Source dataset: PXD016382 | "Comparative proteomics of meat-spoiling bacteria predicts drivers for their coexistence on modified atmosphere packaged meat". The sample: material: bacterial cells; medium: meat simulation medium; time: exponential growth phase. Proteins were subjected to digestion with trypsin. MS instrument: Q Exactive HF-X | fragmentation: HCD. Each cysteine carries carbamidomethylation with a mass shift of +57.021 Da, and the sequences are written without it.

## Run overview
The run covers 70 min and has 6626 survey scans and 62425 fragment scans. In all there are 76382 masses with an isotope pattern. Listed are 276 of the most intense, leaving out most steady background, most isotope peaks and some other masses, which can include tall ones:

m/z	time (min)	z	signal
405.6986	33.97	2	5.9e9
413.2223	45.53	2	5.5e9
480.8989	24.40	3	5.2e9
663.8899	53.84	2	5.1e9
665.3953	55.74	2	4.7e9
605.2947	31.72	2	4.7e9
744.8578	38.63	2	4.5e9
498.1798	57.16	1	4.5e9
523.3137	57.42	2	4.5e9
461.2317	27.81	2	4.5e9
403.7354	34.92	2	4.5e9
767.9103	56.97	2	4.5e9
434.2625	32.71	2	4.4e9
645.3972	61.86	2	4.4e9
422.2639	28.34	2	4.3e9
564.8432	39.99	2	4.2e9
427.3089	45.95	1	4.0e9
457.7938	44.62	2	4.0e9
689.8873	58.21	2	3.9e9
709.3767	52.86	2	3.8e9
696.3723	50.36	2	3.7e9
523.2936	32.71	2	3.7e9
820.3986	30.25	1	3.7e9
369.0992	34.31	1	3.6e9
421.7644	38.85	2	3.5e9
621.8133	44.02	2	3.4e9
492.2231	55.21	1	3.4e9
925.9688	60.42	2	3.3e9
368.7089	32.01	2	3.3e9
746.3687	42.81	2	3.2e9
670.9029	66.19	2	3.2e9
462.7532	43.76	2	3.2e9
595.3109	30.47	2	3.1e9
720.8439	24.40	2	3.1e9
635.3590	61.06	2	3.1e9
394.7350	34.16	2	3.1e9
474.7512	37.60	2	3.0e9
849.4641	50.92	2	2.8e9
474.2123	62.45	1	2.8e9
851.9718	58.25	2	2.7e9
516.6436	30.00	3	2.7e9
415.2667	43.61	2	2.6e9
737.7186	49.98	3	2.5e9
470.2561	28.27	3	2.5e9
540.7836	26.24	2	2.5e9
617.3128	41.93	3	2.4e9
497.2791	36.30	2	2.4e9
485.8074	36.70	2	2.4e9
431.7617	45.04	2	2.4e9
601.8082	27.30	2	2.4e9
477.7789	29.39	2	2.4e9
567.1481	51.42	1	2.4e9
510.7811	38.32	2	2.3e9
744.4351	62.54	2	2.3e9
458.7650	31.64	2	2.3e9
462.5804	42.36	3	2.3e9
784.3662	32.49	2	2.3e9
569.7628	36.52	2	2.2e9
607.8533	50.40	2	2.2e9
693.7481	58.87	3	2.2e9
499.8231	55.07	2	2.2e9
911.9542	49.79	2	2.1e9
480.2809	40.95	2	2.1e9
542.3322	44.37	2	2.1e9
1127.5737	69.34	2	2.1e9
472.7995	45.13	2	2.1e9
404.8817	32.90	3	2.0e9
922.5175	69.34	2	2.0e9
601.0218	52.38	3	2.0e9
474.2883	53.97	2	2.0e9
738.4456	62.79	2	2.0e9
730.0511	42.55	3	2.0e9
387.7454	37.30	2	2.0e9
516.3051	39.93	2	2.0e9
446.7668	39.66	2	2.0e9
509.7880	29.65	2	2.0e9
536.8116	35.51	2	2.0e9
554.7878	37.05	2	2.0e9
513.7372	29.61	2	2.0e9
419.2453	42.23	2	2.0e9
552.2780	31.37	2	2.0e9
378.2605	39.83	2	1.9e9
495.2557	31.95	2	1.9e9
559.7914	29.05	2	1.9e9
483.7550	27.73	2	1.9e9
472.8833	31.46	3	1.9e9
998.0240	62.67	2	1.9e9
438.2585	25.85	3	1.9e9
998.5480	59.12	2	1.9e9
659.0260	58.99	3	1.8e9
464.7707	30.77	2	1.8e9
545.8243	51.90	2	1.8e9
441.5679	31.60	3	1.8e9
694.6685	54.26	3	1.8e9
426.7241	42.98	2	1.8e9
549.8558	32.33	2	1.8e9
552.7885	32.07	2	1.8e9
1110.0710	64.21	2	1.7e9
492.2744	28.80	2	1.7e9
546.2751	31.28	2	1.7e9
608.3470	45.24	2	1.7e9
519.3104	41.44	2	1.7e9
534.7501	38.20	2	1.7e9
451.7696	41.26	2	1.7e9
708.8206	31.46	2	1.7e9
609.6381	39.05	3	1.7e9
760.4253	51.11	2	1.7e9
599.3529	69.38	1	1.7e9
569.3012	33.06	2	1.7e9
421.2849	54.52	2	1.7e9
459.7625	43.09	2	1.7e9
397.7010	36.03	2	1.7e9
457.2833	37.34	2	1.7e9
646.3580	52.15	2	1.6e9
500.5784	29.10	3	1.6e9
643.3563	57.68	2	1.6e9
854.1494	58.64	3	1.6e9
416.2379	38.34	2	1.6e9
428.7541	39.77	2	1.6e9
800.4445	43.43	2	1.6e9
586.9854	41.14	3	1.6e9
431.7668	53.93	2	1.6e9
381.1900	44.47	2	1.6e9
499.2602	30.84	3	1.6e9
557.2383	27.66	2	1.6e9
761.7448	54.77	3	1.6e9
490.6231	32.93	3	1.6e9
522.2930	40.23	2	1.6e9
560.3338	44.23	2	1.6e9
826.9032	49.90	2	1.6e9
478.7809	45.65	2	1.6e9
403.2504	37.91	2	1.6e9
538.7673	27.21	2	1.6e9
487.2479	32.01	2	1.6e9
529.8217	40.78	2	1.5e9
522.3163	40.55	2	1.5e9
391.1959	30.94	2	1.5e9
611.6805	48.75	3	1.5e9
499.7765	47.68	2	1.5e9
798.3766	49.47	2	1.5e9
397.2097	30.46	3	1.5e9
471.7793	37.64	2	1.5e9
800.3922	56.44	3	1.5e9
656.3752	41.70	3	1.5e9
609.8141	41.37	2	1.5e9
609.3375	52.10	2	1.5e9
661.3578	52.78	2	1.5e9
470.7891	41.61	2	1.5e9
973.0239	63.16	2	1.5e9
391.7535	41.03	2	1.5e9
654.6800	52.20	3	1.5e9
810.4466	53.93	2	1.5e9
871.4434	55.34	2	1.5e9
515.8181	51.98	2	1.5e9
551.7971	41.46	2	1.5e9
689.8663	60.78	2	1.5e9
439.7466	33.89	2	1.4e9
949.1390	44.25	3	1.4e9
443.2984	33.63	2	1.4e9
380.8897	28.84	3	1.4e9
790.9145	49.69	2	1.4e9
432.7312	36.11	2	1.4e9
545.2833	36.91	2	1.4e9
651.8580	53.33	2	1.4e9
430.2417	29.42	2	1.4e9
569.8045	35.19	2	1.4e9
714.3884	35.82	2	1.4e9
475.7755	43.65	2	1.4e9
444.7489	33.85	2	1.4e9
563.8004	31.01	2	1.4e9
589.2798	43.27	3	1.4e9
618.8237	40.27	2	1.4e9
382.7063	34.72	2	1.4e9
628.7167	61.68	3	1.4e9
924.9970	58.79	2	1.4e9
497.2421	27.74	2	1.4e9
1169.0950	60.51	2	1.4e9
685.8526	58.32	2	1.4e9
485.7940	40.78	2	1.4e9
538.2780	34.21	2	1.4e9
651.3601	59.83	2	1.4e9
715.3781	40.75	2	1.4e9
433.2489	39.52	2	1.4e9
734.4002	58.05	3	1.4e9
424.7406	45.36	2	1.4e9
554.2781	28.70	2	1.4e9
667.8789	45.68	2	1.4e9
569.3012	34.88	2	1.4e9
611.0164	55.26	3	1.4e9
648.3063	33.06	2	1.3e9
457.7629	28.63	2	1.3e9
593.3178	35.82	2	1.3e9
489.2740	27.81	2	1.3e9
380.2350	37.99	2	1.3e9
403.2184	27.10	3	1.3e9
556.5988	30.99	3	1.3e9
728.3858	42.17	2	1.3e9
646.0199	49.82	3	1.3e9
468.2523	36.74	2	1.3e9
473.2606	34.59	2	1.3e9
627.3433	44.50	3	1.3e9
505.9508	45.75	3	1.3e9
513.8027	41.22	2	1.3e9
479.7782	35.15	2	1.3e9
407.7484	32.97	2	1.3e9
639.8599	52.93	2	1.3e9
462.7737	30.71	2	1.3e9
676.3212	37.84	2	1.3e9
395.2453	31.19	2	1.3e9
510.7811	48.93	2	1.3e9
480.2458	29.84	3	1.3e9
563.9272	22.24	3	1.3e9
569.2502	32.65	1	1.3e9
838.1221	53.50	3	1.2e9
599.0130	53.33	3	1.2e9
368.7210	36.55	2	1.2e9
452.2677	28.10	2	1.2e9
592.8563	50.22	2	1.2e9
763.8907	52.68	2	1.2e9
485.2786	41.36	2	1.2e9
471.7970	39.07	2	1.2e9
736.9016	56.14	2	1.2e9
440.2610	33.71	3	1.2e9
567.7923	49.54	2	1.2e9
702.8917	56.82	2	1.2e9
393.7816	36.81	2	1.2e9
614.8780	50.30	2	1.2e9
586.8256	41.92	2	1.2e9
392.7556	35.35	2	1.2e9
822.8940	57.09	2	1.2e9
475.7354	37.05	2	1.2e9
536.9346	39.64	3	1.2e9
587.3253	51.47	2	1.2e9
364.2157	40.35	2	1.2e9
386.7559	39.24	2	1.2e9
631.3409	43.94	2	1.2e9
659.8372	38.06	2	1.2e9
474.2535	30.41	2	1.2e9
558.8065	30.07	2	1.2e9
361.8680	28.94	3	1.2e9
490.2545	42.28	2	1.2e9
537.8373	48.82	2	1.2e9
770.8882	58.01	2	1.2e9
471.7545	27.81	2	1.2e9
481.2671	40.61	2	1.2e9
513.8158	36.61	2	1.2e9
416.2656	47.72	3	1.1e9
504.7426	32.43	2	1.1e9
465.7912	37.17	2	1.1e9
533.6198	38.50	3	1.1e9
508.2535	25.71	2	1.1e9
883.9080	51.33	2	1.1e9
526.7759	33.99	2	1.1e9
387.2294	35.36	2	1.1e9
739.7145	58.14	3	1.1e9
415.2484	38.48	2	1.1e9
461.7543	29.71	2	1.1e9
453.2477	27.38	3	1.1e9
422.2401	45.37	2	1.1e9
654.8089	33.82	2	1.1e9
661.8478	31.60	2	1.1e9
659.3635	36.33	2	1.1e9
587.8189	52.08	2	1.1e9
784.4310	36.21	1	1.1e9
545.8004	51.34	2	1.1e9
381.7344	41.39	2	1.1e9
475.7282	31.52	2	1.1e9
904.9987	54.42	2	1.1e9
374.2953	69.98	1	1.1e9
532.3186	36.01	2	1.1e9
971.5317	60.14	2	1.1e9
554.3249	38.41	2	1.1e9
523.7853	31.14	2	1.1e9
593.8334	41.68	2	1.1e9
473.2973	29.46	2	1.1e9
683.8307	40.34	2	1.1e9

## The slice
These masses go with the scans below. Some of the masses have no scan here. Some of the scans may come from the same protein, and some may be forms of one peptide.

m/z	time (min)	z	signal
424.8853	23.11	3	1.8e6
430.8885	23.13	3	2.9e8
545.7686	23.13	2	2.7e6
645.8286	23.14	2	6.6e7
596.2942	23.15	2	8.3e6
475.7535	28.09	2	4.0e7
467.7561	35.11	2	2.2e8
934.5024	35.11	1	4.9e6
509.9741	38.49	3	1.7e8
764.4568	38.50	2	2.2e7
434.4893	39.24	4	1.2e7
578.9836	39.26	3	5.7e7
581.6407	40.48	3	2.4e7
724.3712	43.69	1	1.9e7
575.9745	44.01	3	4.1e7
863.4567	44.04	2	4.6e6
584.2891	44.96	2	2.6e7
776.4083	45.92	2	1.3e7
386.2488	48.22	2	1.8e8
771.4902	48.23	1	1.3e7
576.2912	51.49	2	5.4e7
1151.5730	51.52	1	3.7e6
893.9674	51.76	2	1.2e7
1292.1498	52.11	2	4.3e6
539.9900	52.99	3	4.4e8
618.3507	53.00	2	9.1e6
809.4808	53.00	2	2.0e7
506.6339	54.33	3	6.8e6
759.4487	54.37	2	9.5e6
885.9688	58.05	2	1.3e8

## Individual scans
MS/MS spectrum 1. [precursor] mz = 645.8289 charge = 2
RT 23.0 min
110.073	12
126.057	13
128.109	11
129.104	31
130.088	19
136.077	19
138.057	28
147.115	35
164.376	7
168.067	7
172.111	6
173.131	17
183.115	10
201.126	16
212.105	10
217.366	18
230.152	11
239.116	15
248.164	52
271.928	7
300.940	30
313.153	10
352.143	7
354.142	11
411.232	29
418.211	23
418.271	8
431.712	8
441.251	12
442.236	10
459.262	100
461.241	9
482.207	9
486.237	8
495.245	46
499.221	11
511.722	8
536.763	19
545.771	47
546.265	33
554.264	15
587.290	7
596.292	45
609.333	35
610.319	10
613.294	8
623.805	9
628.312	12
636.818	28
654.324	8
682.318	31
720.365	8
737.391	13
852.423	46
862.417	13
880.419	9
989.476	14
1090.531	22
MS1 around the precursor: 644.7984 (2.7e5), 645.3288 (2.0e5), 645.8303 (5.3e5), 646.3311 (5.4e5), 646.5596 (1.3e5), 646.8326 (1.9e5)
Explained peaks: 147.115 [y(1) +K], 248.164 [y(2) +T], 411.232 [y(3) +Y], 609.333 [y(5) +PT], 737.391 [y(6) +Q], 852.423 [y(7) +D], 989.476 [y(8) +H], 495.245 [y(8)++], 1090.531 [y(9) +T], 545.771 [y(9)++], 596.292 [y(10)++ +T], 201.126 [b(2) +VT], 554.264 [b(5) +THD], 682.318 [b(6) +Q], 880.419 [b(8) +PT], 129.104 [y(1)-H2O], 130.088 [y(1)-NH3], 230.152 [y(2)-H2O], 720.365 [y(6)-NH3], 486.237 [y(8)-H2O++], 536.763 [y(9)-H2O++], 587.290 [y(10)-H2O++], 183.115 [b(2)-H2O], 862.417 [b(8)-H2O], 431.712 [b(8)-H2O++], 173.131 [a(2)], 654.324 [a(6)], 636.818 [parent-H2O++], 239.116 [int. TH], 482.207 [int. THDQ], 110.073 [Imm-H], 136.077 [Imm-Y]
Suggested sequence: VTTHDQPTYTK (prob. 99%)
From: Alanine dehydrogenase (ald, A0AAW9JKQ8)

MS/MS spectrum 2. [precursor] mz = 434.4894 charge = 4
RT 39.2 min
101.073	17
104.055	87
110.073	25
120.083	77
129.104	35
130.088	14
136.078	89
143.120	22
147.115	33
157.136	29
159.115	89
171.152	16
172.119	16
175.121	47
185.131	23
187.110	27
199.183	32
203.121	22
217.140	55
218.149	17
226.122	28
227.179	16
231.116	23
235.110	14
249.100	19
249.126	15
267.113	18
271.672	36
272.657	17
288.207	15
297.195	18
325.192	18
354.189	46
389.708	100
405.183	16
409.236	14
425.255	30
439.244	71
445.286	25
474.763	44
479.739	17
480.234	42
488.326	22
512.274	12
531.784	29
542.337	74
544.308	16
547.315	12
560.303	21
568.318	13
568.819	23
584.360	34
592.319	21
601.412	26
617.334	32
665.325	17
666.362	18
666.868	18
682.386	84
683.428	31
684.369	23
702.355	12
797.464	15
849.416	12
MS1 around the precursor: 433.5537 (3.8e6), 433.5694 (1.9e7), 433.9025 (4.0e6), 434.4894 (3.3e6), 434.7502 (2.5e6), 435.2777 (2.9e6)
Explained peaks: 147.115 [y(1) +K], 159.115 [y(3)++ +VA], 445.286 [y(5) +GA], 542.337 [y(6) +P], 271.672 [y(6)++], 544.308 [b(5)], 272.657 [b(5)++], 354.189 [b(6)++ +Y], 389.708 [b(7)++ +A], 439.244 [b(8)++ +V], 474.763 [b(9)++ +A], 531.784 [b(10)++ +N], 129.104 [y(1)-H2O], 130.088 [y(1)-NH3], 226.122 [int. PGA], 235.110 [int. YA], 325.192 [int. PGAV], 104.055 [Imm-M], 110.073 [Imm-H], 136.078 [Imm-Y]
Suggested sequence: HGVIHYAVANMPGAVAK (prob. 99%)
From: Alanine dehydrogenase (ald, A0AAW9JKQ8)

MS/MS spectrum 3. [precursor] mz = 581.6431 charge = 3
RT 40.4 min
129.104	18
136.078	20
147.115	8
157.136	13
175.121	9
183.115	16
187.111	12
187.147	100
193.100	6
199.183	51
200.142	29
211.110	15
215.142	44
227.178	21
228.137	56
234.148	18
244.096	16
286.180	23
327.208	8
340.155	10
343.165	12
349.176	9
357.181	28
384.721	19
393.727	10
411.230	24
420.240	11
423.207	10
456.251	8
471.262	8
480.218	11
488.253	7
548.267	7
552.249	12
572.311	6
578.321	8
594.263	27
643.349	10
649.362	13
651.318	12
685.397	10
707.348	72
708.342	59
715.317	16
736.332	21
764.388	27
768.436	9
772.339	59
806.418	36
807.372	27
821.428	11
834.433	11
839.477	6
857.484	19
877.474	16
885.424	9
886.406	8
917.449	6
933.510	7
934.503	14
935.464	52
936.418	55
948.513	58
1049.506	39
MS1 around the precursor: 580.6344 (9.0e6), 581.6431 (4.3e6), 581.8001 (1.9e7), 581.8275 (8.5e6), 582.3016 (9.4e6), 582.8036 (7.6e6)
Explained peaks: 175.121 [y(1) +R], 423.207 [y(3) +TM(+15.99)], 552.249 [y(4) +E], 715.317 [y(5) +Y], 772.339 [y(6) +G], 885.424 [y(7) +I], 764.388 [y(14)++], 215.142 [b(2) +TL], 685.397 [b(7)], 393.727 [b(8)++ +T], 857.484 [b(9) +A], 488.253 [y(4)-CH4SO], 651.318 [y(5)-CH4SO], 708.342 [y(6)-CH4SO], 821.428 [y(7)-CH4SO], 768.436 [b(8)-H2O], 384.721 [b(8)-H2O++], 839.477 [b(9)-H2O], 420.240 [b(9)-H2O++], 187.147 [a(2)], 228.137 [int. AGV], 244.096 [int. DAG], 286.180 [int. TAI], 343.165 [int. DAGV], 136.078 [Imm-Y]
Suggested sequence: TLKDAGVTAIGYETM(+15.99)R with an M+1 precursor (prob. 99%)
From: Alanine dehydrogenase (ald, A0AAW9JKQ8)

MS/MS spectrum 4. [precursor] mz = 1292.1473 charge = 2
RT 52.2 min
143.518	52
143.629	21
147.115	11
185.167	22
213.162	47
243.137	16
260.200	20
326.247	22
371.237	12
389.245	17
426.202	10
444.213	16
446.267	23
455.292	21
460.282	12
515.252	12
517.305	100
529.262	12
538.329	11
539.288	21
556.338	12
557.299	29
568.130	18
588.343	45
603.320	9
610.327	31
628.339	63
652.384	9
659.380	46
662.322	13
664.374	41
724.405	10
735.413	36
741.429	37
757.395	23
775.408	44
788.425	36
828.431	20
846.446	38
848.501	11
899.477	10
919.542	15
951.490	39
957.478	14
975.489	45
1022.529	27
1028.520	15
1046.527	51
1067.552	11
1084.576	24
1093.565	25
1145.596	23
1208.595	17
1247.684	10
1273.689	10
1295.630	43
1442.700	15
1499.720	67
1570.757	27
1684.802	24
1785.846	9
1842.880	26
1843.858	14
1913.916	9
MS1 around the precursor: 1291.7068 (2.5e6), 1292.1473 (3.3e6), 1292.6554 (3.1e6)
Explained peaks: 147.115 [y(1) +K], 260.200 [y(2) +I], 389.245 [y(3) +E], 460.282 [y(4) +A], 517.305 [y(5) +G], 588.343 [y(6) +A], 659.380 [y(7) +A], 788.425 [y(8) +E], 951.490 [y(9) +Y], 1022.529 [y(10) +A], 1093.565 [y(11) +A], 1208.595 [y(12) +D], 1295.630 [y(13) +S], 1442.700 [y(14) +F], 1499.720 [y(15) +G], 1570.757 [y(16) +A], 1684.802 [y(17) +N], 1785.846 [y(18) +T], 1842.880 [y(19) +G], 1913.916 [y(20) +A], 213.162 [b(2) +VI], 326.247 [b(3) +I], 455.292 [b(4) +E], 556.338 [b(5) +T], 741.429 [b(7) +NA], 1084.576 [b(11)], 371.237 [y(3)-H2O], 538.329 [b(5)-H2O], 1067.552 [b(11)-NH3], 185.167 [a(2)], 243.137 [int. IE]
Suggested sequence: VIIETNAGTNAGFSDAAYEAAGAEIK (prob. 99%)
From: Alanine dehydrogenase (ald, A0AAW9JKQ8)

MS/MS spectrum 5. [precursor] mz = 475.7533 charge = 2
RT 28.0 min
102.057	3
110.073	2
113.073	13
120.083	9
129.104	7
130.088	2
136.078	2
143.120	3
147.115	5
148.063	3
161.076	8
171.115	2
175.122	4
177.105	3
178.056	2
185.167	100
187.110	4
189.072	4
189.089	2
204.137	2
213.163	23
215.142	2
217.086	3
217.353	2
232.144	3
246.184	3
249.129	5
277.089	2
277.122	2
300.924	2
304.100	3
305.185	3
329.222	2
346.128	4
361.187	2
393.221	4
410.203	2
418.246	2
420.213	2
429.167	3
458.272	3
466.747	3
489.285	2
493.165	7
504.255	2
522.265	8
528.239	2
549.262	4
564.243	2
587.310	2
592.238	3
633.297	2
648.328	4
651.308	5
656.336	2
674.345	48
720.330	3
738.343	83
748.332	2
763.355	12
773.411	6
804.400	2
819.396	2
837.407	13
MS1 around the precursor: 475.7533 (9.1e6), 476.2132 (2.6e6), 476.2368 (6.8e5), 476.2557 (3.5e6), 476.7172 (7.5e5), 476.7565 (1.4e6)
Explained peaks: 147.115 [y(1) +K], 246.184 [y(2) +V], 393.221 [y(3) +M(+15.99)], 522.265 [y(4) +E], 651.308 [y(5) +E], 738.343 [y(6) +S], 837.407 [y(7) +V], 213.163 [b(2) +LV], 129.104 [y(1)-H2O], 130.088 [y(1)-NH3], 329.222 [y(3)-CH4SO], 504.255 [y(4)-H2O], 587.310 [y(5)-CH4SO], 633.297 [y(5)-H2O], 674.345 [y(6)-CH4SO], 720.330 [y(6)-H2O], 773.411 [y(7)-CH4SO], 819.396 [y(7)-H2O], 410.203 [y(7)-H2O++], 185.167 [a(2)], 466.747 [parent-H2O++], 187.110 [int. VS], 189.089 [int. SE-CO], 217.086 [int. SE], 277.089 [int. EM(+15.99)], 346.128 [int. SEE], 493.165 [int. SEEM(+15.99)], 102.057 [Imm-E]
Suggested sequence: LVSEEM(+15.99)VK (prob. 99%)
From: Alanine dehydrogenase (ald, A0AAW9JKQ8)
Another precursor seems to contribute: GMDVEDTGK/2 at m/z 476.21, with 189.072 [b(2)], 204.137 [y(2)], 304.100 [b(3)], 305.185 [y(3)], 420.213 [y(4)], 549.262 [y(5)], 648.328 [y(6)], 763.355 [y(7)]

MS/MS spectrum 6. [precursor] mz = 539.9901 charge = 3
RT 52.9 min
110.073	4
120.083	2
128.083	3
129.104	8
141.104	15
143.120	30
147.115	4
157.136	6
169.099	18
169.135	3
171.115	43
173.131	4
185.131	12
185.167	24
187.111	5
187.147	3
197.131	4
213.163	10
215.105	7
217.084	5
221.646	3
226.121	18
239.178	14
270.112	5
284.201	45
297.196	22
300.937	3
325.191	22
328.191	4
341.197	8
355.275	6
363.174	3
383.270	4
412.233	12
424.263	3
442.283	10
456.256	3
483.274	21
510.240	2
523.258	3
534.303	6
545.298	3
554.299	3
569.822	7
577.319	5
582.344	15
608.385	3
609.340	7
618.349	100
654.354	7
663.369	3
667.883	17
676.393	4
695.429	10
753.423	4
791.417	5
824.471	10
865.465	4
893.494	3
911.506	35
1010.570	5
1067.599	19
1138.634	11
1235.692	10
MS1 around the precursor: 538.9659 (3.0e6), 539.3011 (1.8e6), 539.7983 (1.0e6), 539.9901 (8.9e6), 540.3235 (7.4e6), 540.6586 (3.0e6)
Explained peaks: 147.115 [y(1) +K], 341.197 [y(3) +GH], 412.233 [y(4) +A], 483.274 [y(5) +A], 582.344 [y(6) +V], 695.429 [y(7) +L], 824.471 [y(8) +E], 911.506 [y(9) +S], 456.256 [y(9)++], 1010.570 [y(10) +V], 1067.599 [y(11) +G], 534.303 [y(11)++], 1138.634 [y(12) +A], 569.822 [y(12)++], 1235.692 [y(13) +P], 618.349 [y(13)++], 667.883 [y(14)++ +V], 171.115 [b(2) +VA], 284.201 [b(3) +I], 383.270 [b(4) +V], 608.385 [b(7) +PAG], 129.104 [y(1)-H2O], 893.494 [y(9)-H2O], 609.340 [y(13)-H2O++], 143.120 [a(2)], 355.275 [a(4)], 141.104 [int. PA-CO], 157.136 [int. AI-CO], 169.099 [int. PA], 169.135 [int. VP-CO], 185.131 [int. AI], 185.167 [int. IV-CO], 187.111 [int. VS], 197.131 [int. VP], 213.163 [int. IV], 217.084 [int. SE], 226.121 [int. PAG], 325.191 [int. VPAG], 110.073 [Imm-H]
Suggested sequence: VAIVPAGVSELVAAGHK (prob. 99%)
From: Alanine dehydrogenase (ald, A0AAW9JKQ8)

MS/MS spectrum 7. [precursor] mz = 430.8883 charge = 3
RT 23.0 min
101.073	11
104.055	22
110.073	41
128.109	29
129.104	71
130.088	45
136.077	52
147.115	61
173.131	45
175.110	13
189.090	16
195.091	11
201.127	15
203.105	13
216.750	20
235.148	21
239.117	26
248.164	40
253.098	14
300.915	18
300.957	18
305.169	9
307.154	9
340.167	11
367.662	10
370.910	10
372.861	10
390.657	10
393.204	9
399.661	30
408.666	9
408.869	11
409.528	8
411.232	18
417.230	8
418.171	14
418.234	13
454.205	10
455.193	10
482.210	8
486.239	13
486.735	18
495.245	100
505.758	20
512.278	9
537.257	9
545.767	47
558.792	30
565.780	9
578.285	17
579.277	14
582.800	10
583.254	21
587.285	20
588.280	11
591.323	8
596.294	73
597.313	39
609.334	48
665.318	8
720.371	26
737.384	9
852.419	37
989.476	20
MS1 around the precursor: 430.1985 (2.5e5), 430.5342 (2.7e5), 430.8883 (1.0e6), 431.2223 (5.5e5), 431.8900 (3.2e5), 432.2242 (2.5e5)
The same neutral mass as scan 1, at another charge and at about the same time. Recurring here: that scan's y(3), y(5), y(6), y(7), y(8), y(8)++, y(9)++ and y(10)++.
Explained peaks: 147.115 [y(1) +K], 248.164 [y(2) +T], 411.232 [y(3) +Y], 512.278 [y(4) +T], 609.334 [y(5) +P], 305.169 [y(5)++], 737.384 [y(6) +Q], 852.419 [y(7) +D], 989.476 [y(8) +H], 495.245 [y(8)++], 545.767 [y(9)++ +T], 596.294 [y(10)++ +T], 201.127 [b(2) +VT], 129.104 [y(1)-H2O], 130.088 [y(1)-NH3], 591.323 [y(5)-H2O], 720.371 [y(6)-NH3], 486.239 [y(8)-H2O++], 486.735 [y(8)-NH3++], 537.257 [y(9)-NH3++], 587.285 [y(10)-H2O++], 173.131 [a(2)], 175.110 [int. TT-CO], 203.105 [int. TT], 239.117 [int. TH], 253.098 [int. HD], 340.167 [int. TTH], 455.193 [int. TTHD], 101.073 [Imm-Q], 110.073 [Imm-H], 136.077 [Imm-Y]
Suggested sequence: VTTHDQPTYTK (prob. 99%)
From: Alanine dehydrogenase (ald, A0AAW9JKQ8)

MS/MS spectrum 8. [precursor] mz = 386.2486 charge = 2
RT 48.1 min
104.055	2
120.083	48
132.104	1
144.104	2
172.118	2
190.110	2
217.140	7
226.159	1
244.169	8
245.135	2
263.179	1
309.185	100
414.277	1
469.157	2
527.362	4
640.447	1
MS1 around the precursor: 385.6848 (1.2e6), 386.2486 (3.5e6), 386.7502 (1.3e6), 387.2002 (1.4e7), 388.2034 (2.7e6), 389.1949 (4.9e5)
Explained peaks: 244.169 [y(2) +PK], 414.277 [y(4) +GI], 527.362 [y(5) +I], 640.447 [y(6) +L], 245.135 [b(2) +ML], 226.159 [y(2)-H2O], 217.140 [a(2)], 104.055 [Imm-M]
Suggested sequence: MLIGIPK (prob. 90%)
From: Alanine dehydrogenase (ald, A0AAW9JKQ8)

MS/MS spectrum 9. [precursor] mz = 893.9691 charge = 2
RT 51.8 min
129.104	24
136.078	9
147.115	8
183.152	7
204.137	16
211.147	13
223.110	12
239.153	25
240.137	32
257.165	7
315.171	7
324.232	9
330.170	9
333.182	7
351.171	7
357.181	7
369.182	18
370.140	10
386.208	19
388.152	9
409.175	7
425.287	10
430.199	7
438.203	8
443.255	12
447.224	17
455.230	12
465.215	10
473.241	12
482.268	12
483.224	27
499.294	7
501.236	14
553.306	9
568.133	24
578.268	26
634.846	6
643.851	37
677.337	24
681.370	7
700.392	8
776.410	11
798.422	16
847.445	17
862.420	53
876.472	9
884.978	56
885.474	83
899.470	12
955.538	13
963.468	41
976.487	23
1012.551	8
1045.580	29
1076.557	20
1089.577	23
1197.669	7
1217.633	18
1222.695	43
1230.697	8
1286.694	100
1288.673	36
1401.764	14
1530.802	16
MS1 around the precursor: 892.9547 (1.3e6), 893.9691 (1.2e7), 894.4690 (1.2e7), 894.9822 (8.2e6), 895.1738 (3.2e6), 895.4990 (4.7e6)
Explained peaks: 862.420 [y(8)], 963.468 [y(9) +T], 1076.557 [y(10) +L], 1286.694 [y(12) +PL], 643.851 [y(12)++], 700.392 [y(13)++ +L], 388.152 [b(5)], 501.236 [b(6) +L], 798.422 [y(8)-CH4SO], 899.470 [y(9)-CH4SO], 1012.551 [y(10)-CH4SO], 1222.695 [y(12)-CH4SO], 634.846 [y(12)-H2O++], 370.140 [b(5)-H2O], 483.224 [b(6)-H2O], 473.241 [a(6)], 324.232 [int. LPL], 357.181 [int. EVAG]
Suggested sequence: GADGSLPLLTPM(+15.99)SEVAGR (prob. 90%)
From: Alanine dehydrogenase (ald, A0AAW9JKQ8)
Another precursor seems to contribute: QKEIAQLEAVVMNEGK/2 at m/z 893.98, with 147.115 [y(1)], 204.137 [y(2)], 257.165 [b(2)], 333.182 [y(3)], 386.208 [b(3)], 447.224 [y(4)], 499.294 [b(4)], 578.268 [y(5)], 677.337 [y(6)], 776.410 [y(7)], 847.445 [y(8)], 976.487 [y(9)], 1089.577 [y(10)], 1217.633 [y(11)], 1288.673 [y(12)], 1401.764 [y(13)], 1530.802 [y(14)]

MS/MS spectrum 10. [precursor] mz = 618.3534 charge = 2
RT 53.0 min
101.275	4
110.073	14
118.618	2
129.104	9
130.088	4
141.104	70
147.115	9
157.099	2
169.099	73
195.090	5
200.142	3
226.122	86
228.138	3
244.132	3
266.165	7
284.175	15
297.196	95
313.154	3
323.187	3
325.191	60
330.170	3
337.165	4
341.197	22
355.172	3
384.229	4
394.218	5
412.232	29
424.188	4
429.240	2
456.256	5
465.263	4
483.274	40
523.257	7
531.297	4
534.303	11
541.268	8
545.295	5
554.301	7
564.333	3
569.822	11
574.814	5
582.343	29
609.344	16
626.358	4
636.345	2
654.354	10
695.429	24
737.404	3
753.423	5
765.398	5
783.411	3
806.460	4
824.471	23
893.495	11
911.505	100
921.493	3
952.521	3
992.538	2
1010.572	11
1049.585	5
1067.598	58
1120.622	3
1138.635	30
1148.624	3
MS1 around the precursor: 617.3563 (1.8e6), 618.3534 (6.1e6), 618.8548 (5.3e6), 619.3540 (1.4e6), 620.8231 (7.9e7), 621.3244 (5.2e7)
Relative to scan 6, the neutral mass is about 382.26 Da lighter. The two peak together, so the shorter may have broken off the longer in the ion source. The peaks in common include scan 6's y(8), y(9), y(9)++, y(10), y(11), y(11)++, y(12) and y(12)++. Shifted by that mass: scan 6's b(7) to 226.122 (b(3) here).
Explained peaks: 147.115 [y(1) +K], 284.175 [y(2) +H], 341.197 [y(3) +G], 412.232 [y(4) +A], 483.274 [y(5) +A], 582.343 [y(6) +V], 695.429 [y(7) +L], 824.471 [y(8) +E], 911.505 [y(9) +S], 456.256 [y(9)++], 1010.572 [y(10) +V], 1067.598 [y(11) +G], 534.303 [y(11)++], 1138.635 [y(12) +A], 569.822 [y(12)++], 169.099 [b(2) +PA], 226.122 [b(3) +G], 325.191 [b(4) +V], 541.268 [b(6) +SE], 654.354 [b(7) +L], 753.423 [b(8) +V], 952.521 [b(11) +AAG], 545.295 [b(12)++ +H], 129.104 [y(1)-H2O], 130.088 [y(1)-NH3], 266.165 [y(2)-H2O], 323.187 [y(3)-H2O], 806.460 [y(8)-H2O], 893.495 [y(9)-H2O], 1049.585 [y(11)-H2O], 1120.622 [y(12)-H2O], 394.218 [b(5)-H2O], 523.257 [b(6)-H2O], 636.345 [b(7)-H2O], 141.104 [a(2)], 297.196 [a(4)], 626.358 [a(7)], 609.344 [parent-H2O++], 157.099 [int. GV], 195.090 [int. GH], 228.138 [int. AGV], 244.132 [int. GVS], 330.170 [int. SEL], 337.165 [int. AAGH], 429.240 [int. VSEL], 110.073 [Imm-H]
Suggested sequence: PAGVSELVAAGHK (prob. 99%)
From: Alanine dehydrogenase (ald, A0AAW9JKQ8)

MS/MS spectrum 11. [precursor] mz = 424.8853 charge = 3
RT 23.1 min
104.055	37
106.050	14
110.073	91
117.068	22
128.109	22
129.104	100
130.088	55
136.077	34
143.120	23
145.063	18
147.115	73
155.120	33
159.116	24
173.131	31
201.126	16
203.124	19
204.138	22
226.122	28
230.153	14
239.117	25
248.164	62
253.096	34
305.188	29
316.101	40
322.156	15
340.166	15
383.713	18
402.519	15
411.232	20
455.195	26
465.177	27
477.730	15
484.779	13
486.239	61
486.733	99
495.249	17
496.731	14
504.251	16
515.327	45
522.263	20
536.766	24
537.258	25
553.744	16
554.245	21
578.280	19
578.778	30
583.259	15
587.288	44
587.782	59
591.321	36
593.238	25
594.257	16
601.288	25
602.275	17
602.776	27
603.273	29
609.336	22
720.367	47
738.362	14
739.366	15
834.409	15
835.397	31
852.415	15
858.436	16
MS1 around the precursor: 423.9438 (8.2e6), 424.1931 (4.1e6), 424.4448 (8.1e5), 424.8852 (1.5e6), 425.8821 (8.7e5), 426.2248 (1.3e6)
Against scan 7, this peptide measures about 18.01 Da lighter. The peaks in common include scan 7's b(2), y(1), y(2), y(3) and y(5). Moved by the same mass, divided by the ion's charge: scan 7's y(7) to 834.409, y(8)++ to 486.239, y(9)++ to 536.766, y(10)++ to 587.288.
Explained peaks: 147.115 [y(1) +K], 248.164 [y(2) +T], 411.232 [y(3) +Y], 609.336 [y(5) +PT], 834.409 [y(7) +D(-18.01)Q], 486.239 [y(8)++ +H], 536.766 [y(9)++ +T], 587.288 [y(10)++ +T], 201.126 [b(2) +VT], 129.104 [y(1)-H2O], 130.088 [y(1)-NH3], 230.153 [y(2)-H2O], 495.249 [y(4)-NH3], 591.321 [y(5)-H2O], 720.367 [y(6)-NH3], 477.730 [y(8)-NH3++], 578.280 [y(10)-H2O++], 578.778 [y(10)-NH3++], 173.131 [a(2)], 322.156 [int. TTH-H2O], 340.166 [int. TTH], 110.073 [Imm-H], 136.077 [Imm-Y]
Suggested sequence: VTTHD(-18.01)QPTYTK (prob. 60%); alternatively VTT(-18.01)HDQPTYTK (prob. 15%); alternatively VTTHDQPT(-18.01)YTK (prob. 10%)
The fragments leave the site open.
From: Alanine dehydrogenase (ald, A0AAW9JKQ8)

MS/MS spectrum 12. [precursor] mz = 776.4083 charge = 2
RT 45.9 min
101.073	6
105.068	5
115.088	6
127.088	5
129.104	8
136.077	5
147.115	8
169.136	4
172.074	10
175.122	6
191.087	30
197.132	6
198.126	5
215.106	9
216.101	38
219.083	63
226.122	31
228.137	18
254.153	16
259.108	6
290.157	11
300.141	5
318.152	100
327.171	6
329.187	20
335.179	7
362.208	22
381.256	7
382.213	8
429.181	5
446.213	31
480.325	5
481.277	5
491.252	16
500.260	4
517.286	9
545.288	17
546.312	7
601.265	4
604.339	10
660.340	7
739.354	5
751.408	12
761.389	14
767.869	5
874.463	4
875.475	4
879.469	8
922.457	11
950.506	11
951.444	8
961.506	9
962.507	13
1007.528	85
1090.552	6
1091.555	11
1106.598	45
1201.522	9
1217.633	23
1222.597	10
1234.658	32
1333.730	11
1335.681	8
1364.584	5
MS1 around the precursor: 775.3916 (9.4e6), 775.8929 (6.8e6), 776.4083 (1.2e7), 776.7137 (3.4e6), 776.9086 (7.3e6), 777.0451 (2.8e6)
Explained peaks: 147.115 [y(1) +K], 362.208 [y(3) +SQ], 491.252 [y(4) +E], 604.339 [y(5) +L], 751.408 [y(6) +F], 879.469 [y(7) +Q], 950.506 [y(8) +A], 1007.528 [y(9) +G], 1106.598 [y(10) +V], 1234.658 [y(11) +Q], 1333.730 [y(12) +V], 219.083 [b(2) +M(+15.99)A], 318.152 [b(3) +V], 446.213 [b(4) +Q], 129.104 [y(1)-H2O], 545.288 [y(10)-NH3++], 1217.633 [y(11)-NH3], 254.153 [b(3)-CH4SO], 300.141 [b(3)-H2O], 382.213 [b(4)-CH4SO], 429.181 [b(4)-NH3], 191.087 [a(2)], 290.157 [a(3)], 216.101 [int. SQ], 228.137 [int. VQ], 101.073 [Imm-Q]
Suggested sequence: M(+15.99)AVQVGAQFLESQK (prob. 99%)
From: Alanine dehydrogenase (ald, A0AAW9JKQ8)

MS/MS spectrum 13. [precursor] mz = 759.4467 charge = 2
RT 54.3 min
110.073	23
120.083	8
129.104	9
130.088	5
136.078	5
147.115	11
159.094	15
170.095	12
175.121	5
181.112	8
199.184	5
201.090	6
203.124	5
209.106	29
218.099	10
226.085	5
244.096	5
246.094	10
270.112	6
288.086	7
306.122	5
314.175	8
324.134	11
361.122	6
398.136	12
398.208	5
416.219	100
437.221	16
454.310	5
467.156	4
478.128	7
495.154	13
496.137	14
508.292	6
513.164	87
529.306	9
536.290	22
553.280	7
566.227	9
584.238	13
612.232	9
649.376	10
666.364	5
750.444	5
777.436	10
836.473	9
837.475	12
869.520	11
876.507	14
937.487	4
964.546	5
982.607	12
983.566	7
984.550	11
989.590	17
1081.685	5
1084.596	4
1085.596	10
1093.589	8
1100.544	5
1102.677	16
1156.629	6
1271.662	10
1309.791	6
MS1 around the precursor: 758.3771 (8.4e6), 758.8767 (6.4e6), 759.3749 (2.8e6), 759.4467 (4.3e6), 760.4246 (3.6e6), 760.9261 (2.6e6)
Explained peaks: 147.115 [y(1) +K], 416.219 [y(4) +PGD], 529.306 [y(5) +I], 869.520 [y(9)], 982.607 [y(10) +I], 1081.685 [y(11) +V], 1309.791 [y(13) +DL], 209.106 [b(2) +HA], 324.134 [b(3) +D], 437.221 [b(4) +L], 536.290 [b(5) +V], 649.376 [b(6) +I], 777.436 [b(8) +GA], 876.507 [b(9) +V], 989.590 [b(10) +L], 1102.677 [b(11) +I], 129.104 [y(1)-H2O], 130.088 [y(1)-NH3], 398.208 [y(4)-H2O], 306.122 [b(3)-H2O], 181.112 [a(2)], 508.292 [a(5)], 750.444 [parent-H2O++], 270.112 [int. PGD], 110.073 [Imm-H]
Suggested sequence: HADLVIGAVLIPGDK (prob. 99%)
From: Alanine dehydrogenase (ald, A0AAW9JKQ8)
Another precursor seems to contribute: NMDATFGLIYSQR/2 at m/z 758.38, with 175.121 [y(1)], 246.094 [b(2)], 361.122 [b(3)], 553.280 [y(4)], 666.364 [y(5)], 836.473 [y(7)], 1084.596 [y(9)]

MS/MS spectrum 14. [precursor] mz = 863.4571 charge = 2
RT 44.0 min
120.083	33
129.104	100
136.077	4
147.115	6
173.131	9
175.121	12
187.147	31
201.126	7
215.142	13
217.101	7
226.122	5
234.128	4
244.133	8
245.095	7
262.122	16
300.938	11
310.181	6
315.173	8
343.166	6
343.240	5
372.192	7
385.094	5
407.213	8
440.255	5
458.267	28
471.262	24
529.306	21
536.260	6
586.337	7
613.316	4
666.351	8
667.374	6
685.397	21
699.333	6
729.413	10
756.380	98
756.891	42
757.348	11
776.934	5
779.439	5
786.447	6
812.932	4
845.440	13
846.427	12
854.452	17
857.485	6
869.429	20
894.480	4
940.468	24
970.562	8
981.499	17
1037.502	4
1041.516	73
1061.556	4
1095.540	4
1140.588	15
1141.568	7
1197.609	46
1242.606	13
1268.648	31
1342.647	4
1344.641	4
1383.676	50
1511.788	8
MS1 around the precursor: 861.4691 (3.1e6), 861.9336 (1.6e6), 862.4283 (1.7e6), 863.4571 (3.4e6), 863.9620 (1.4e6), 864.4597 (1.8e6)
Explained peaks: 175.121 [y(1) +R], 407.213 [y(3) +TM], 536.260 [y(4) +E], 869.429 [y(7) +IGY], 940.468 [y(8) +A], 1041.516 [y(9) +T], 1140.588 [y(10) +V], 1197.609 [y(11) +G], 1268.648 [y(12) +A], 1383.676 [y(13) +D], 812.932 [y(15)++ +LK], 215.142 [b(2) +TL], 343.240 [b(3) +K], 458.267 [b(4) +D], 529.306 [b(5) +A], 685.397 [b(7) +GV], 786.447 [b(8) +T], 857.485 [b(9) +A], 970.562 [b(10) +I], 440.255 [b(4)-H2O], 187.147 [a(2)], 854.452 [parent-H2O++], 173.131 [int. VT-CO], 201.126 [int. VT], 244.133 [int. KD], 315.173 [int. KDA], 343.166 [int. DAGV], 372.192 [int. KDAG], 136.077 [Imm-Y]
Suggested sequence: TLKDAGVTAIGYETMR (prob. 99%)
From: Alanine dehydrogenase (ald, A0AAW9JKQ8)

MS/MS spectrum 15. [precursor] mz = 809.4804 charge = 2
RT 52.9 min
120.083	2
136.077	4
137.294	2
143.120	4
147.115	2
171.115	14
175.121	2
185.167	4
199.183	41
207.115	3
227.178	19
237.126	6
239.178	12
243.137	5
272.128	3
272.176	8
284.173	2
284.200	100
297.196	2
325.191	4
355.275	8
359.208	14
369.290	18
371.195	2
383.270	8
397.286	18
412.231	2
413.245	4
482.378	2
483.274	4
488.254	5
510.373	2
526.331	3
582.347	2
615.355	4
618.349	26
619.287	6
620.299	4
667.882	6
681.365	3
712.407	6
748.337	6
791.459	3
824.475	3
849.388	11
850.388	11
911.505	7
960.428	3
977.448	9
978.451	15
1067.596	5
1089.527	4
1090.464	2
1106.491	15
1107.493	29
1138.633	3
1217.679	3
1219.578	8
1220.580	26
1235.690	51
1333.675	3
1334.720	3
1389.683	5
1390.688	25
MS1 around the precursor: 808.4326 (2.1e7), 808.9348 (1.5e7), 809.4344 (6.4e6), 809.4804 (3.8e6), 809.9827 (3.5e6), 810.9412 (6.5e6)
Same neutral mass as scan 6, at another charge and at about the same time. Shared peaks include that scan's y(6), y(8), y(9), y(11), y(12), y(13), y(13)++ and y(14)++.
Explained peaks: 147.115 [y(1) +K], 284.173 [y(2) +H], 412.231 [y(4) +AG], 483.274 [y(5) +A], 582.347 [y(6) +V], 824.475 [y(8) +EL], 911.505 [y(9) +S], 1067.596 [y(11) +GV], 1138.633 [y(12) +A], 1235.690 [y(13) +P], 618.349 [y(13)++], 667.882 [y(14)++ +V], 171.115 [b(2) +VA], 284.200 [b(3) +I], 383.270 [b(4) +V], 1217.679 [y(13)-H2O], 143.120 [a(2)], 355.275 [a(4)], 325.191 [int. VPAG], 413.245 [int. ELVA]
Suggested sequence: VAIVPAGVSELVAAGHK (prob. 99%)
From: Alanine dehydrogenase (ald, A0AAW9JKQ8)
Another precursor seems to contribute: IIGLLEQTEMESPR/2 at m/z 808.43, with 175.121 [y(1)], 227.178 [b(2)], 272.176 [y(2)], 359.208 [y(3)], 397.286 [b(4)], 488.254 [y(4)], 510.373 [b(5)], 748.337 [y(6)], 849.388 [y(7)], 977.448 [y(8)], 1106.491 [y(9)], 1219.578 [y(10)], 1389.683 [y(12)]

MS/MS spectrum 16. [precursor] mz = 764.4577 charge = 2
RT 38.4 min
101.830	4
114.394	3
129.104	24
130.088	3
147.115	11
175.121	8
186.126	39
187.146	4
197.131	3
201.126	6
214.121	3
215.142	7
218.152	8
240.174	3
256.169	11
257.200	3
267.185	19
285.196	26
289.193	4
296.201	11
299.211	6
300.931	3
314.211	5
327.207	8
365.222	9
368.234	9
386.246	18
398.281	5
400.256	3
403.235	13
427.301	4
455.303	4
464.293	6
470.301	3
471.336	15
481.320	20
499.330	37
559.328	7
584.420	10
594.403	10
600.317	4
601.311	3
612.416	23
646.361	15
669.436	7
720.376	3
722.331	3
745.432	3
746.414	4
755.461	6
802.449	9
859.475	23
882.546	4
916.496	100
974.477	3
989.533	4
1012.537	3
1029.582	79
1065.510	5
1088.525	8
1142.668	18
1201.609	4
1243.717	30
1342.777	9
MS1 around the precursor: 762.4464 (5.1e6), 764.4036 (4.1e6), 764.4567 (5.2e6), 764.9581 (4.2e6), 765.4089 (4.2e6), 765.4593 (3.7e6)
Explained peaks: 147.115 [y(1) +K], 218.152 [y(2) +A], 289.193 [y(3) +A], 403.235 [y(4) +N], 559.328 [y(6) +GV], 646.361 [y(7) +S], 745.432 [y(8) +V], 802.449 [y(9) +G], 859.475 [y(10) +G], 916.496 [y(11) +G], 1029.582 [y(12) +I], 1142.668 [y(13) +I], 1243.717 [y(14) +T], 1342.777 [y(15) +V], 186.126 [b(2) +GK], 285.196 [b(3) +V], 386.246 [b(4) +T], 499.330 [b(5) +I], 612.416 [b(6) +I], 669.436 [b(7) +G], 882.546 [b(10) +GGV], 129.104 [y(1)-H2O], 130.088 [y(1)-NH3], 201.126 [y(2)-NH3], 267.185 [b(3)-H2O], 368.234 [b(4)-H2O], 481.320 [b(5)-H2O], 594.403 [b(6)-H2O], 257.200 [a(3)], 471.336 [a(5)], 584.420 [a(6)], 187.146 [int. TI-CO], 197.131 [int. TI-H2O], 214.121 [int. VN], 215.142 [int. TI], 296.201 [int. VTI-H2O], 314.211 [int. VTI], 427.301 [int. VTII]
Suggested sequence: GKVTIIGGGVSGVNAAK (prob. 99%)
From: Alanine dehydrogenase (ald, A0AAW9JKQ8)
Another precursor seems to contribute: AALALNCTISQHTK/2 at m/z 764.41, with 256.169 [b(3)], 327.207 [b(4)], 600.317 [y(5)], 1088.525 [y(9)], 1201.609 [y(10)]

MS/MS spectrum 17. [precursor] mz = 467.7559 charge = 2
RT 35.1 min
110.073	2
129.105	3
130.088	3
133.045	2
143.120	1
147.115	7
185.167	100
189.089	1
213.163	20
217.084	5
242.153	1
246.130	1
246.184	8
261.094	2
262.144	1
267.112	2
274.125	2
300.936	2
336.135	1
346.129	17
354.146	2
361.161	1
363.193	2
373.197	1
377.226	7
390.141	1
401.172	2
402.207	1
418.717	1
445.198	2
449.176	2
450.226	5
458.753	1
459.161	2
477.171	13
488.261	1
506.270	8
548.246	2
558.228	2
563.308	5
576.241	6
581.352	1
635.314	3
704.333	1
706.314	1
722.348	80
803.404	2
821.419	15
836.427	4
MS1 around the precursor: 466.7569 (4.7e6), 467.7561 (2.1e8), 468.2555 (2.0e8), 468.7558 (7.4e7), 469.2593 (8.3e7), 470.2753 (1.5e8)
Compared with scan 5, this peptide measures about 15.99 Da lighter. Shared peaks include that scan's b(2), y(1) and y(2). Shifted by that mass: scan 5's y(3) to 377.226, y(4) to 506.270, y(5) to 635.314, y(6) to 722.348, y(7) to 821.419.
Explained peaks: 147.115 [y(1) +K], 246.184 [y(2) +V], 377.226 [y(3) +M], 506.270 [y(4) +E], 635.314 [y(5) +E], 722.348 [y(6) +S], 821.419 [y(7) +V], 213.163 [b(2) +LV], 129.105 [y(1)-H2O], 130.088 [y(1)-NH3], 488.261 [y(4)-H2O], 704.333 [y(6)-H2O], 803.404 [y(7)-H2O], 402.207 [y(7)-H2O++], 185.167 [a(2)], 458.753 [parent-H2O++], 189.089 [int. SE-CO], 217.084 [int. SE], 261.094 [int. EM], 346.129 [int. SEE], 390.141 [int. EEM], 445.198 [int. VSEE], 477.171 [int. SEEM]
Suggested sequence: LVSEEMVK (prob. 99%)
From: Alanine dehydrogenase (ald, A0AAW9JKQ8)

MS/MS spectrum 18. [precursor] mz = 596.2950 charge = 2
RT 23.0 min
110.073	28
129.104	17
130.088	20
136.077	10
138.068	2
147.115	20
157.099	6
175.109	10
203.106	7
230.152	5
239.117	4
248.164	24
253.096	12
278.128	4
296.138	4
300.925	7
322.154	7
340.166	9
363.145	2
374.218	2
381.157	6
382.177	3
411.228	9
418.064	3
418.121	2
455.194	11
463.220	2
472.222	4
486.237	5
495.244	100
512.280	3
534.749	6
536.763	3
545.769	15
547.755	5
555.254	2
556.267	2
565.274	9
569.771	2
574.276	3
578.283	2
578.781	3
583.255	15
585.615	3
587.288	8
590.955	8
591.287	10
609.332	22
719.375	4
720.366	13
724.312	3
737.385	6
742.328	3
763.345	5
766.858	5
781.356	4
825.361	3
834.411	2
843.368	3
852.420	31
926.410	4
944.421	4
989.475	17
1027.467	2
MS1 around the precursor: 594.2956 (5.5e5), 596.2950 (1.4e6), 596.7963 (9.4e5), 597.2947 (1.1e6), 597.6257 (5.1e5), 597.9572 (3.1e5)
Compared with scan 7, the neutral mass is about 99.07 Da lighter. The two peak together, so the shorter may have broken off the longer in the ion source. Shared peaks include scan 7's y(3), y(4), y(5), y(6), y(7), y(8), y(8)++ and y(9)++.
Explained peaks: 147.115 [y(1) +K], 248.164 [y(2) +T], 411.228 [y(3) +Y], 512.280 [y(4) +T], 609.332 [y(5) +P], 737.385 [y(6) +Q], 852.420 [y(7) +D], 989.475 [y(8) +H], 495.244 [y(8)++], 545.769 [y(9)++ +T], 203.106 [b(2) +TT], 340.166 [b(3) +H], 455.194 [b(4) +D], 583.255 [b(5) +Q], 781.356 [b(7) +PT], 944.421 [b(8) +Y], 129.104 [y(1)-H2O], 130.088 [y(1)-NH3], 230.152 [y(2)-H2O], 719.375 [y(6)-H2O], 720.366 [y(6)-NH3], 834.411 [y(7)-H2O], 486.237 [y(8)-H2O++], 536.763 [y(9)-H2O++], 322.154 [b(3)-H2O], 763.345 [b(7)-H2O], 382.177 [b(7)-H2O++], 926.410 [b(8)-H2O], 1027.467 [b(9)-H2O], 175.109 [a(2)], 587.288 [parent-H2O++], 239.117 [int. TH], 253.096 [int. HD], 381.157 [int. HDQ], 110.073 [Imm-H], 136.077 [Imm-Y]
Suggested sequence: TTHDQPTYTK (prob. 99%)
From: Alanine dehydrogenase (ald, A0AAW9JKQ8)

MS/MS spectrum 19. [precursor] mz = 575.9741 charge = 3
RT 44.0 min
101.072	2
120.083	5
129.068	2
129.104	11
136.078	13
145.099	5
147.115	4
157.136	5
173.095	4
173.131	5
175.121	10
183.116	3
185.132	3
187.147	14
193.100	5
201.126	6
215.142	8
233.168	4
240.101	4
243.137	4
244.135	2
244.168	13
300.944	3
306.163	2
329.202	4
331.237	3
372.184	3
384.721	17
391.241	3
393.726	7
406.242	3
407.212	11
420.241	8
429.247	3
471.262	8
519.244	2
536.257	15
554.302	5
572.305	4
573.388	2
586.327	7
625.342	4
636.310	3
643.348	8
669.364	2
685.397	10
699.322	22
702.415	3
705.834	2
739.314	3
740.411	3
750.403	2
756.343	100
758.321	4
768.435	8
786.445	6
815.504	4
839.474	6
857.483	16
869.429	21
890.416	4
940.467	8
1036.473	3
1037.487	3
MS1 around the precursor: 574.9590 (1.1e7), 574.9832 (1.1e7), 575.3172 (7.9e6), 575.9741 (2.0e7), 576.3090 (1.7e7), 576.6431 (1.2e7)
Same neutral mass as scan 14, in a different charge state and at about the same time. Recurring here: that scan's b(7), b(8), b(9), y(1), y(3), y(4), y(7) and y(8).
Explained peaks: 175.121 [y(1) +R], 306.163 [y(2) +M], 407.212 [y(3) +T], 536.257 [y(4) +E], 699.322 [y(5) +Y], 756.343 [y(6) +G], 869.429 [y(7) +I], 940.467 [y(8) +A], 215.142 [b(2) +TL], 586.327 [b(6)], 685.397 [b(7) +V], 786.445 [b(8) +T], 393.726 [b(8)++], 857.483 [b(9) +A], 429.247 [b(9)++], 739.314 [y(6)-NH3], 768.435 [b(8)-H2O], 384.721 [b(8)-H2O++], 839.474 [b(9)-H2O], 420.241 [b(9)-H2O++], 187.147 [a(2)], 101.072 [int. AG-CO], 129.068 [int. AG], 145.099 [int. TA-CO], 157.136 [int. AI-CO], 173.095 [int. TA], 173.131 [int. VT-CO], 183.116 [int. VT-H2O], 185.132 [int. AI], 201.126 [int. VT], 136.078 [Imm-Y]
Suggested sequence: TLKDAGVTAIGYETMR (prob. 99%)
From: Alanine dehydrogenase (ald, A0AAW9JKQ8)

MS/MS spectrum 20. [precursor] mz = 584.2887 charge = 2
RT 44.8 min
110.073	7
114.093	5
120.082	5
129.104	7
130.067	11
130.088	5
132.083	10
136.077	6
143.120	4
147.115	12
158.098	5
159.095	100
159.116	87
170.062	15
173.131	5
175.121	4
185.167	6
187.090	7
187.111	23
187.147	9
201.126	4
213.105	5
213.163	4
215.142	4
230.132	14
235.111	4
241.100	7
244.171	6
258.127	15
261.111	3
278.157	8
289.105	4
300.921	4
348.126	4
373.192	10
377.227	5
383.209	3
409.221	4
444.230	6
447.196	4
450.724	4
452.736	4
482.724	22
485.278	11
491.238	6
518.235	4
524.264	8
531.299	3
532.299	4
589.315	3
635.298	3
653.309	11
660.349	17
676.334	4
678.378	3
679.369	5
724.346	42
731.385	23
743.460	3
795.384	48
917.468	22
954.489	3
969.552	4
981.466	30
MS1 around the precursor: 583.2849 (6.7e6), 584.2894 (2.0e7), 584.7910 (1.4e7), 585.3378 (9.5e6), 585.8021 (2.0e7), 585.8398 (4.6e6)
Explained peaks: 147.115 [y(1) +K], 278.157 [y(2) +M], 377.227 [y(3) +V], 524.264 [y(4) +M(+15.99)], 653.309 [y(5) +E], 724.346 [y(6) +A], 795.384 [y(7) +A], 981.466 [y(8) +W], 491.238 [y(8)++], 187.111 [b(2) +SV], 373.192 [b(3) +W], 444.230 [b(4) +A], 129.104 [y(1)-H2O], 130.088 [y(1)-NH3], 635.298 [y(5)-H2O], 660.349 [y(6)-CH4SO], 731.385 [y(7)-CH4SO], 917.468 [y(8)-CH4SO], 482.724 [y(8)-NH3++], 159.116 [a(2)], 230.132 [int. WA-CO], 258.127 [int. WA], 348.126 [int. AEM(+15.99)], 447.196 [int. AEM(+15.99)V], 159.095 [Imm-W]
Suggested sequence: SVWAAEM(+15.99)VMK (prob. 99%)
From: Alanine dehydrogenase (ald, A0AAW9JKQ8)

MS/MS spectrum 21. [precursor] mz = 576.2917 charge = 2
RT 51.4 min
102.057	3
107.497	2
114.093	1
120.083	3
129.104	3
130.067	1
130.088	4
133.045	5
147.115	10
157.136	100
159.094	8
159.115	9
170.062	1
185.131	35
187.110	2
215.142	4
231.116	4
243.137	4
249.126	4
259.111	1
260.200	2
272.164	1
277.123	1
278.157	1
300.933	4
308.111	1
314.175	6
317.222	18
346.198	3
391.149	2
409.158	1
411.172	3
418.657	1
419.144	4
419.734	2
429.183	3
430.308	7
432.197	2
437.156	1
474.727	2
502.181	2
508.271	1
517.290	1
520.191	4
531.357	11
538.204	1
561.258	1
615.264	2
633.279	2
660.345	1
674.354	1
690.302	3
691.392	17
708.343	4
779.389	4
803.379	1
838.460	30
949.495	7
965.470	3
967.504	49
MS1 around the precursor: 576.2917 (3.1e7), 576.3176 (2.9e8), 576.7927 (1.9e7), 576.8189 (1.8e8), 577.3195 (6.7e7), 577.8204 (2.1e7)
Compared with scan 20, this peptide measures about 15.99 Da lighter. The peaks in common include scan 20's b(2), y(1) and y(2). Moved by the same mass: that scan's y(4) to 508.271, y(7) to 779.389, y(8) to 965.470.
Explained peaks: 147.115 [y(1) +K], 278.157 [y(2) +M], 508.271 [y(4) +MV], 779.389 [y(7) +AAE], 965.470 [y(8) +W], 187.110 [b(2) +SV], 129.104 [y(1)-H2O], 130.088 [y(1)-NH3], 474.727 [y(8)-NH3++], 159.115 [a(2)], 102.057 [Imm-E], 159.094 [Imm-W]
Suggested sequence: SVWAAEMVMK (prob. 90%)
From: Alanine dehydrogenase (ald, A0AAW9JKQ8)
Another precursor seems to contribute: AIEFCTIGIK/2 at m/z 576.32, with 185.131 [b(2)], 260.200 [y(2)], 314.175 [b(3)], 317.222 [y(3)], 430.308 [y(4)], 531.357 [y(5)], 691.392 [y(6)], 838.460 [y(7)], 967.504 [y(8)]

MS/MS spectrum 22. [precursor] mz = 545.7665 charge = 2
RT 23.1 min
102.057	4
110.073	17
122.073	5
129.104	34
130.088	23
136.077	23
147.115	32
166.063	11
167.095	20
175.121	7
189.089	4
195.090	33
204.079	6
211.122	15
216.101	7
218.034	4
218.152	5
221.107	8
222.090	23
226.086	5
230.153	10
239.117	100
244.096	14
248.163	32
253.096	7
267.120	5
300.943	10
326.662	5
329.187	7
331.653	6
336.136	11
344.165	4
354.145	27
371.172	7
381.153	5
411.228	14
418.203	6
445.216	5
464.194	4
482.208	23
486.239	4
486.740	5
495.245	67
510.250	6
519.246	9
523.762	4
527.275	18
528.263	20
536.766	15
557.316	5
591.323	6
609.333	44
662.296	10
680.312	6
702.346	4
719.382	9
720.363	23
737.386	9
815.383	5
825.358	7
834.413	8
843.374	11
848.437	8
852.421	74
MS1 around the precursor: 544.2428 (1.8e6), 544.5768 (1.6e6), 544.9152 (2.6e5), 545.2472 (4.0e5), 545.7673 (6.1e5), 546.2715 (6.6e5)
Against scan 18, the neutral mass is about 101.06 Da lighter. The two peak together, so the shorter may have broken off the longer in the ion source. Recurring here: that scan's y(1), y(2), y(3), y(5), y(6), y(7) and y(8)++. Moved by the same mass: that scan's b(4) to 354.145 (b(3) here), b(5) to 482.208 (b(4) here), b(7) to 680.312 (b(6) here), b(8) to 843.374 (b(7) here).
Explained peaks: 147.115 [y(1) +K], 248.163 [y(2) +T], 411.228 [y(3) +Y], 609.333 [y(5) +PT], 737.386 [y(6) +Q], 852.421 [y(7) +D], 495.245 [y(8)++ +H], 239.117 [b(2) +TH], 354.145 [b(3) +D], 482.208 [b(4) +Q], 680.312 [b(6) +PT], 843.374 [b(7) +Y], 129.104 [y(1)-H2O], 130.088 [y(1)-NH3], 230.153 [y(2)-H2O], 591.323 [y(5)-H2O], 719.382 [y(6)-H2O], 720.363 [y(6)-NH3], 834.413 [y(7)-H2O], 418.203 [y(7)-NH3++], 486.239 [y(8)-H2O++], 221.107 [b(2)-H2O], 336.136 [b(3)-H2O], 464.194 [b(4)-H2O], 662.296 [b(6)-H2O], 331.653 [b(6)-H2O++], 825.358 [b(7)-H2O], 211.122 [a(2)], 815.383 [a(7)], 536.766 [parent-H2O++], 216.101 [int. DQ-CO], 244.096 [int. DQ], 253.096 [int. HD], 110.073 [Imm-H], 136.077 [Imm-Y]
Suggested sequence: THDQPTYTK (prob. 99%)
From: Alanine dehydrogenase (ald, A0AAW9JKQ8)

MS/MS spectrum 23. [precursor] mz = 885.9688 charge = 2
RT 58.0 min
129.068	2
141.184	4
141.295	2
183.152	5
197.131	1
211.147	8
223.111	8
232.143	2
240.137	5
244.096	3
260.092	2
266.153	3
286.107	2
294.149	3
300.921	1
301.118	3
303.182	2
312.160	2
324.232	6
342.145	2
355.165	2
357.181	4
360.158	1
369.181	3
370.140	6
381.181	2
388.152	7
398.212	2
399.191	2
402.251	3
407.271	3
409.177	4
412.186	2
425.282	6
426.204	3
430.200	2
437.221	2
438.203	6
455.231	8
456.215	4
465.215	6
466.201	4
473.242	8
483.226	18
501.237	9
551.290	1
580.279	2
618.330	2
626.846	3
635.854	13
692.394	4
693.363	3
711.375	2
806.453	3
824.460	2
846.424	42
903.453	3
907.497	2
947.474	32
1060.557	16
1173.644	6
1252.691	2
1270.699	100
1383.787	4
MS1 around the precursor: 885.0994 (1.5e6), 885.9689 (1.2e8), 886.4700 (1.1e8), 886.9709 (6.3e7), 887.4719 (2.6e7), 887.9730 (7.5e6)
Against scan 9, the neutral mass is about 16.00 Da lighter. Shared peaks include scan 9's b(5) and b(6). Shifted by that mass, divided by the ion's charge: that scan's y(8) to 846.424, y(9) to 947.474, y(10) to 1060.557, y(12) to 1270.699, y(12)++ to 635.854.
Explained peaks: 232.143 [y(2) +GR], 303.182 [y(3) +A], 402.251 [y(4) +V], 618.330 [y(6) +SE], 846.424 [y(8) +PM], 947.474 [y(9) +T], 1060.557 [y(10) +L], 1173.644 [y(11) +L], 1270.699 [y(12) +P], 635.854 [y(12)++], 1383.787 [y(13) +L], 692.394 [y(13)++], 129.068 [b(2) +GA], 244.096 [b(3) +D], 301.118 [b(4) +G], 388.152 [b(5) +S], 501.237 [b(6) +L], 711.375 [b(8) +PL], 824.460 [b(9) +L], 1252.691 [y(12)-H2O], 626.846 [y(12)-H2O++], 370.140 [b(5)-H2O], 483.226 [b(6)-H2O], 580.279 [b(7)-H2O], 693.363 [b(8)-H2O], 806.453 [b(9)-H2O], 907.497 [b(10)-H2O], 360.158 [a(5)], 473.242 [a(6)], 183.152 [int. LP-CO], 211.147 [int. LP], 260.092 [int. DGS], 324.232 [int. LPL], 357.181 [int. EVAG], 425.282 [int. PLLT]
Suggested sequence: GADGSLPLLTPMSEVAGR (prob. 99%)
From: Alanine dehydrogenase (ald, A0AAW9JKQ8)

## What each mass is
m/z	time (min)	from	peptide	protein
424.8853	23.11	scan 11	VTTHD(-18.01)QPTYTK (site uncertain)	ald
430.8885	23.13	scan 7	VTTHDQPTYTK	ald
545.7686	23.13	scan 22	THDQPTYTK	ald
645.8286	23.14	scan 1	VTTHDQPTYTK	ald
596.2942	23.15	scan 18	TTHDQPTYTK	ald
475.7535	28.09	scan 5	LVSEEM(+15.99)VK	ald
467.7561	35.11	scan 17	LVSEEMVK	ald
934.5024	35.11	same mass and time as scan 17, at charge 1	LVSEEMVK	ald
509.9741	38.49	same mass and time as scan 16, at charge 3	GKVTIIGGGVSGVNAAK	ald
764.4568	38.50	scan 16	GKVTIIGGGVSGVNAAK	ald
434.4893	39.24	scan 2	HGVIHYAVANMPGAVAK	ald
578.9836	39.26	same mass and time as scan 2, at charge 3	HGVIHYAVANMPGAVAK	ald
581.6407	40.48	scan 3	TLKDAGVTAIGYETM(+15.99)R with an M+1 precursor	ald
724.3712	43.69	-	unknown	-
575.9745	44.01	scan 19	TLKDAGVTAIGYETMR	ald
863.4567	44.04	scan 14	TLKDAGVTAIGYETMR	ald
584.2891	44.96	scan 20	SVWAAEM(+15.99)VMK	ald
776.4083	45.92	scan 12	M(+15.99)AVQVGAQFLESQK	ald
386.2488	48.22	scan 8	MLIGIPK	ald
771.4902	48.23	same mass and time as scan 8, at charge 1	MLIGIPK	ald
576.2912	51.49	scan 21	SVWAAEMVMK	ald
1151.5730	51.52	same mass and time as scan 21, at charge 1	SVWAAEMVMK	ald
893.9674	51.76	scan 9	GADGSLPLLTPM(+15.99)SEVAGR	ald
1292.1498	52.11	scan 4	VIIETNAGTNAGFSDAAYEAAGAEIK	ald
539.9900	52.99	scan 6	VAIVPAGVSELVAAGHK	ald
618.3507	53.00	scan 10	PAGVSELVAAGHK	ald
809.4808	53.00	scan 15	VAIVPAGVSELVAAGHK	ald
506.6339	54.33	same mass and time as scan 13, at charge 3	HADLVIGAVLIPGDK	ald
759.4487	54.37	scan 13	HADLVIGAVLIPGDK	ald
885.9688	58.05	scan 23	GADGSLPLLTPMSEVAGR	ald

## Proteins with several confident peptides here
- Scans 1, 2, 3, 4, 5, 6, 7, 8, 9, 10, 11, 12, 13, 14, 15, 16, 17, 18, 19, 20, 21, 22 and 23: 15 peptides of Alanine dehydrogenase (ald, A0AAW9JKQ8). These scans cover residues 1-7, 16-58, 63-72, 105-152, 168-184, 230-244, 248-255 and 280-307 of its 370 residues.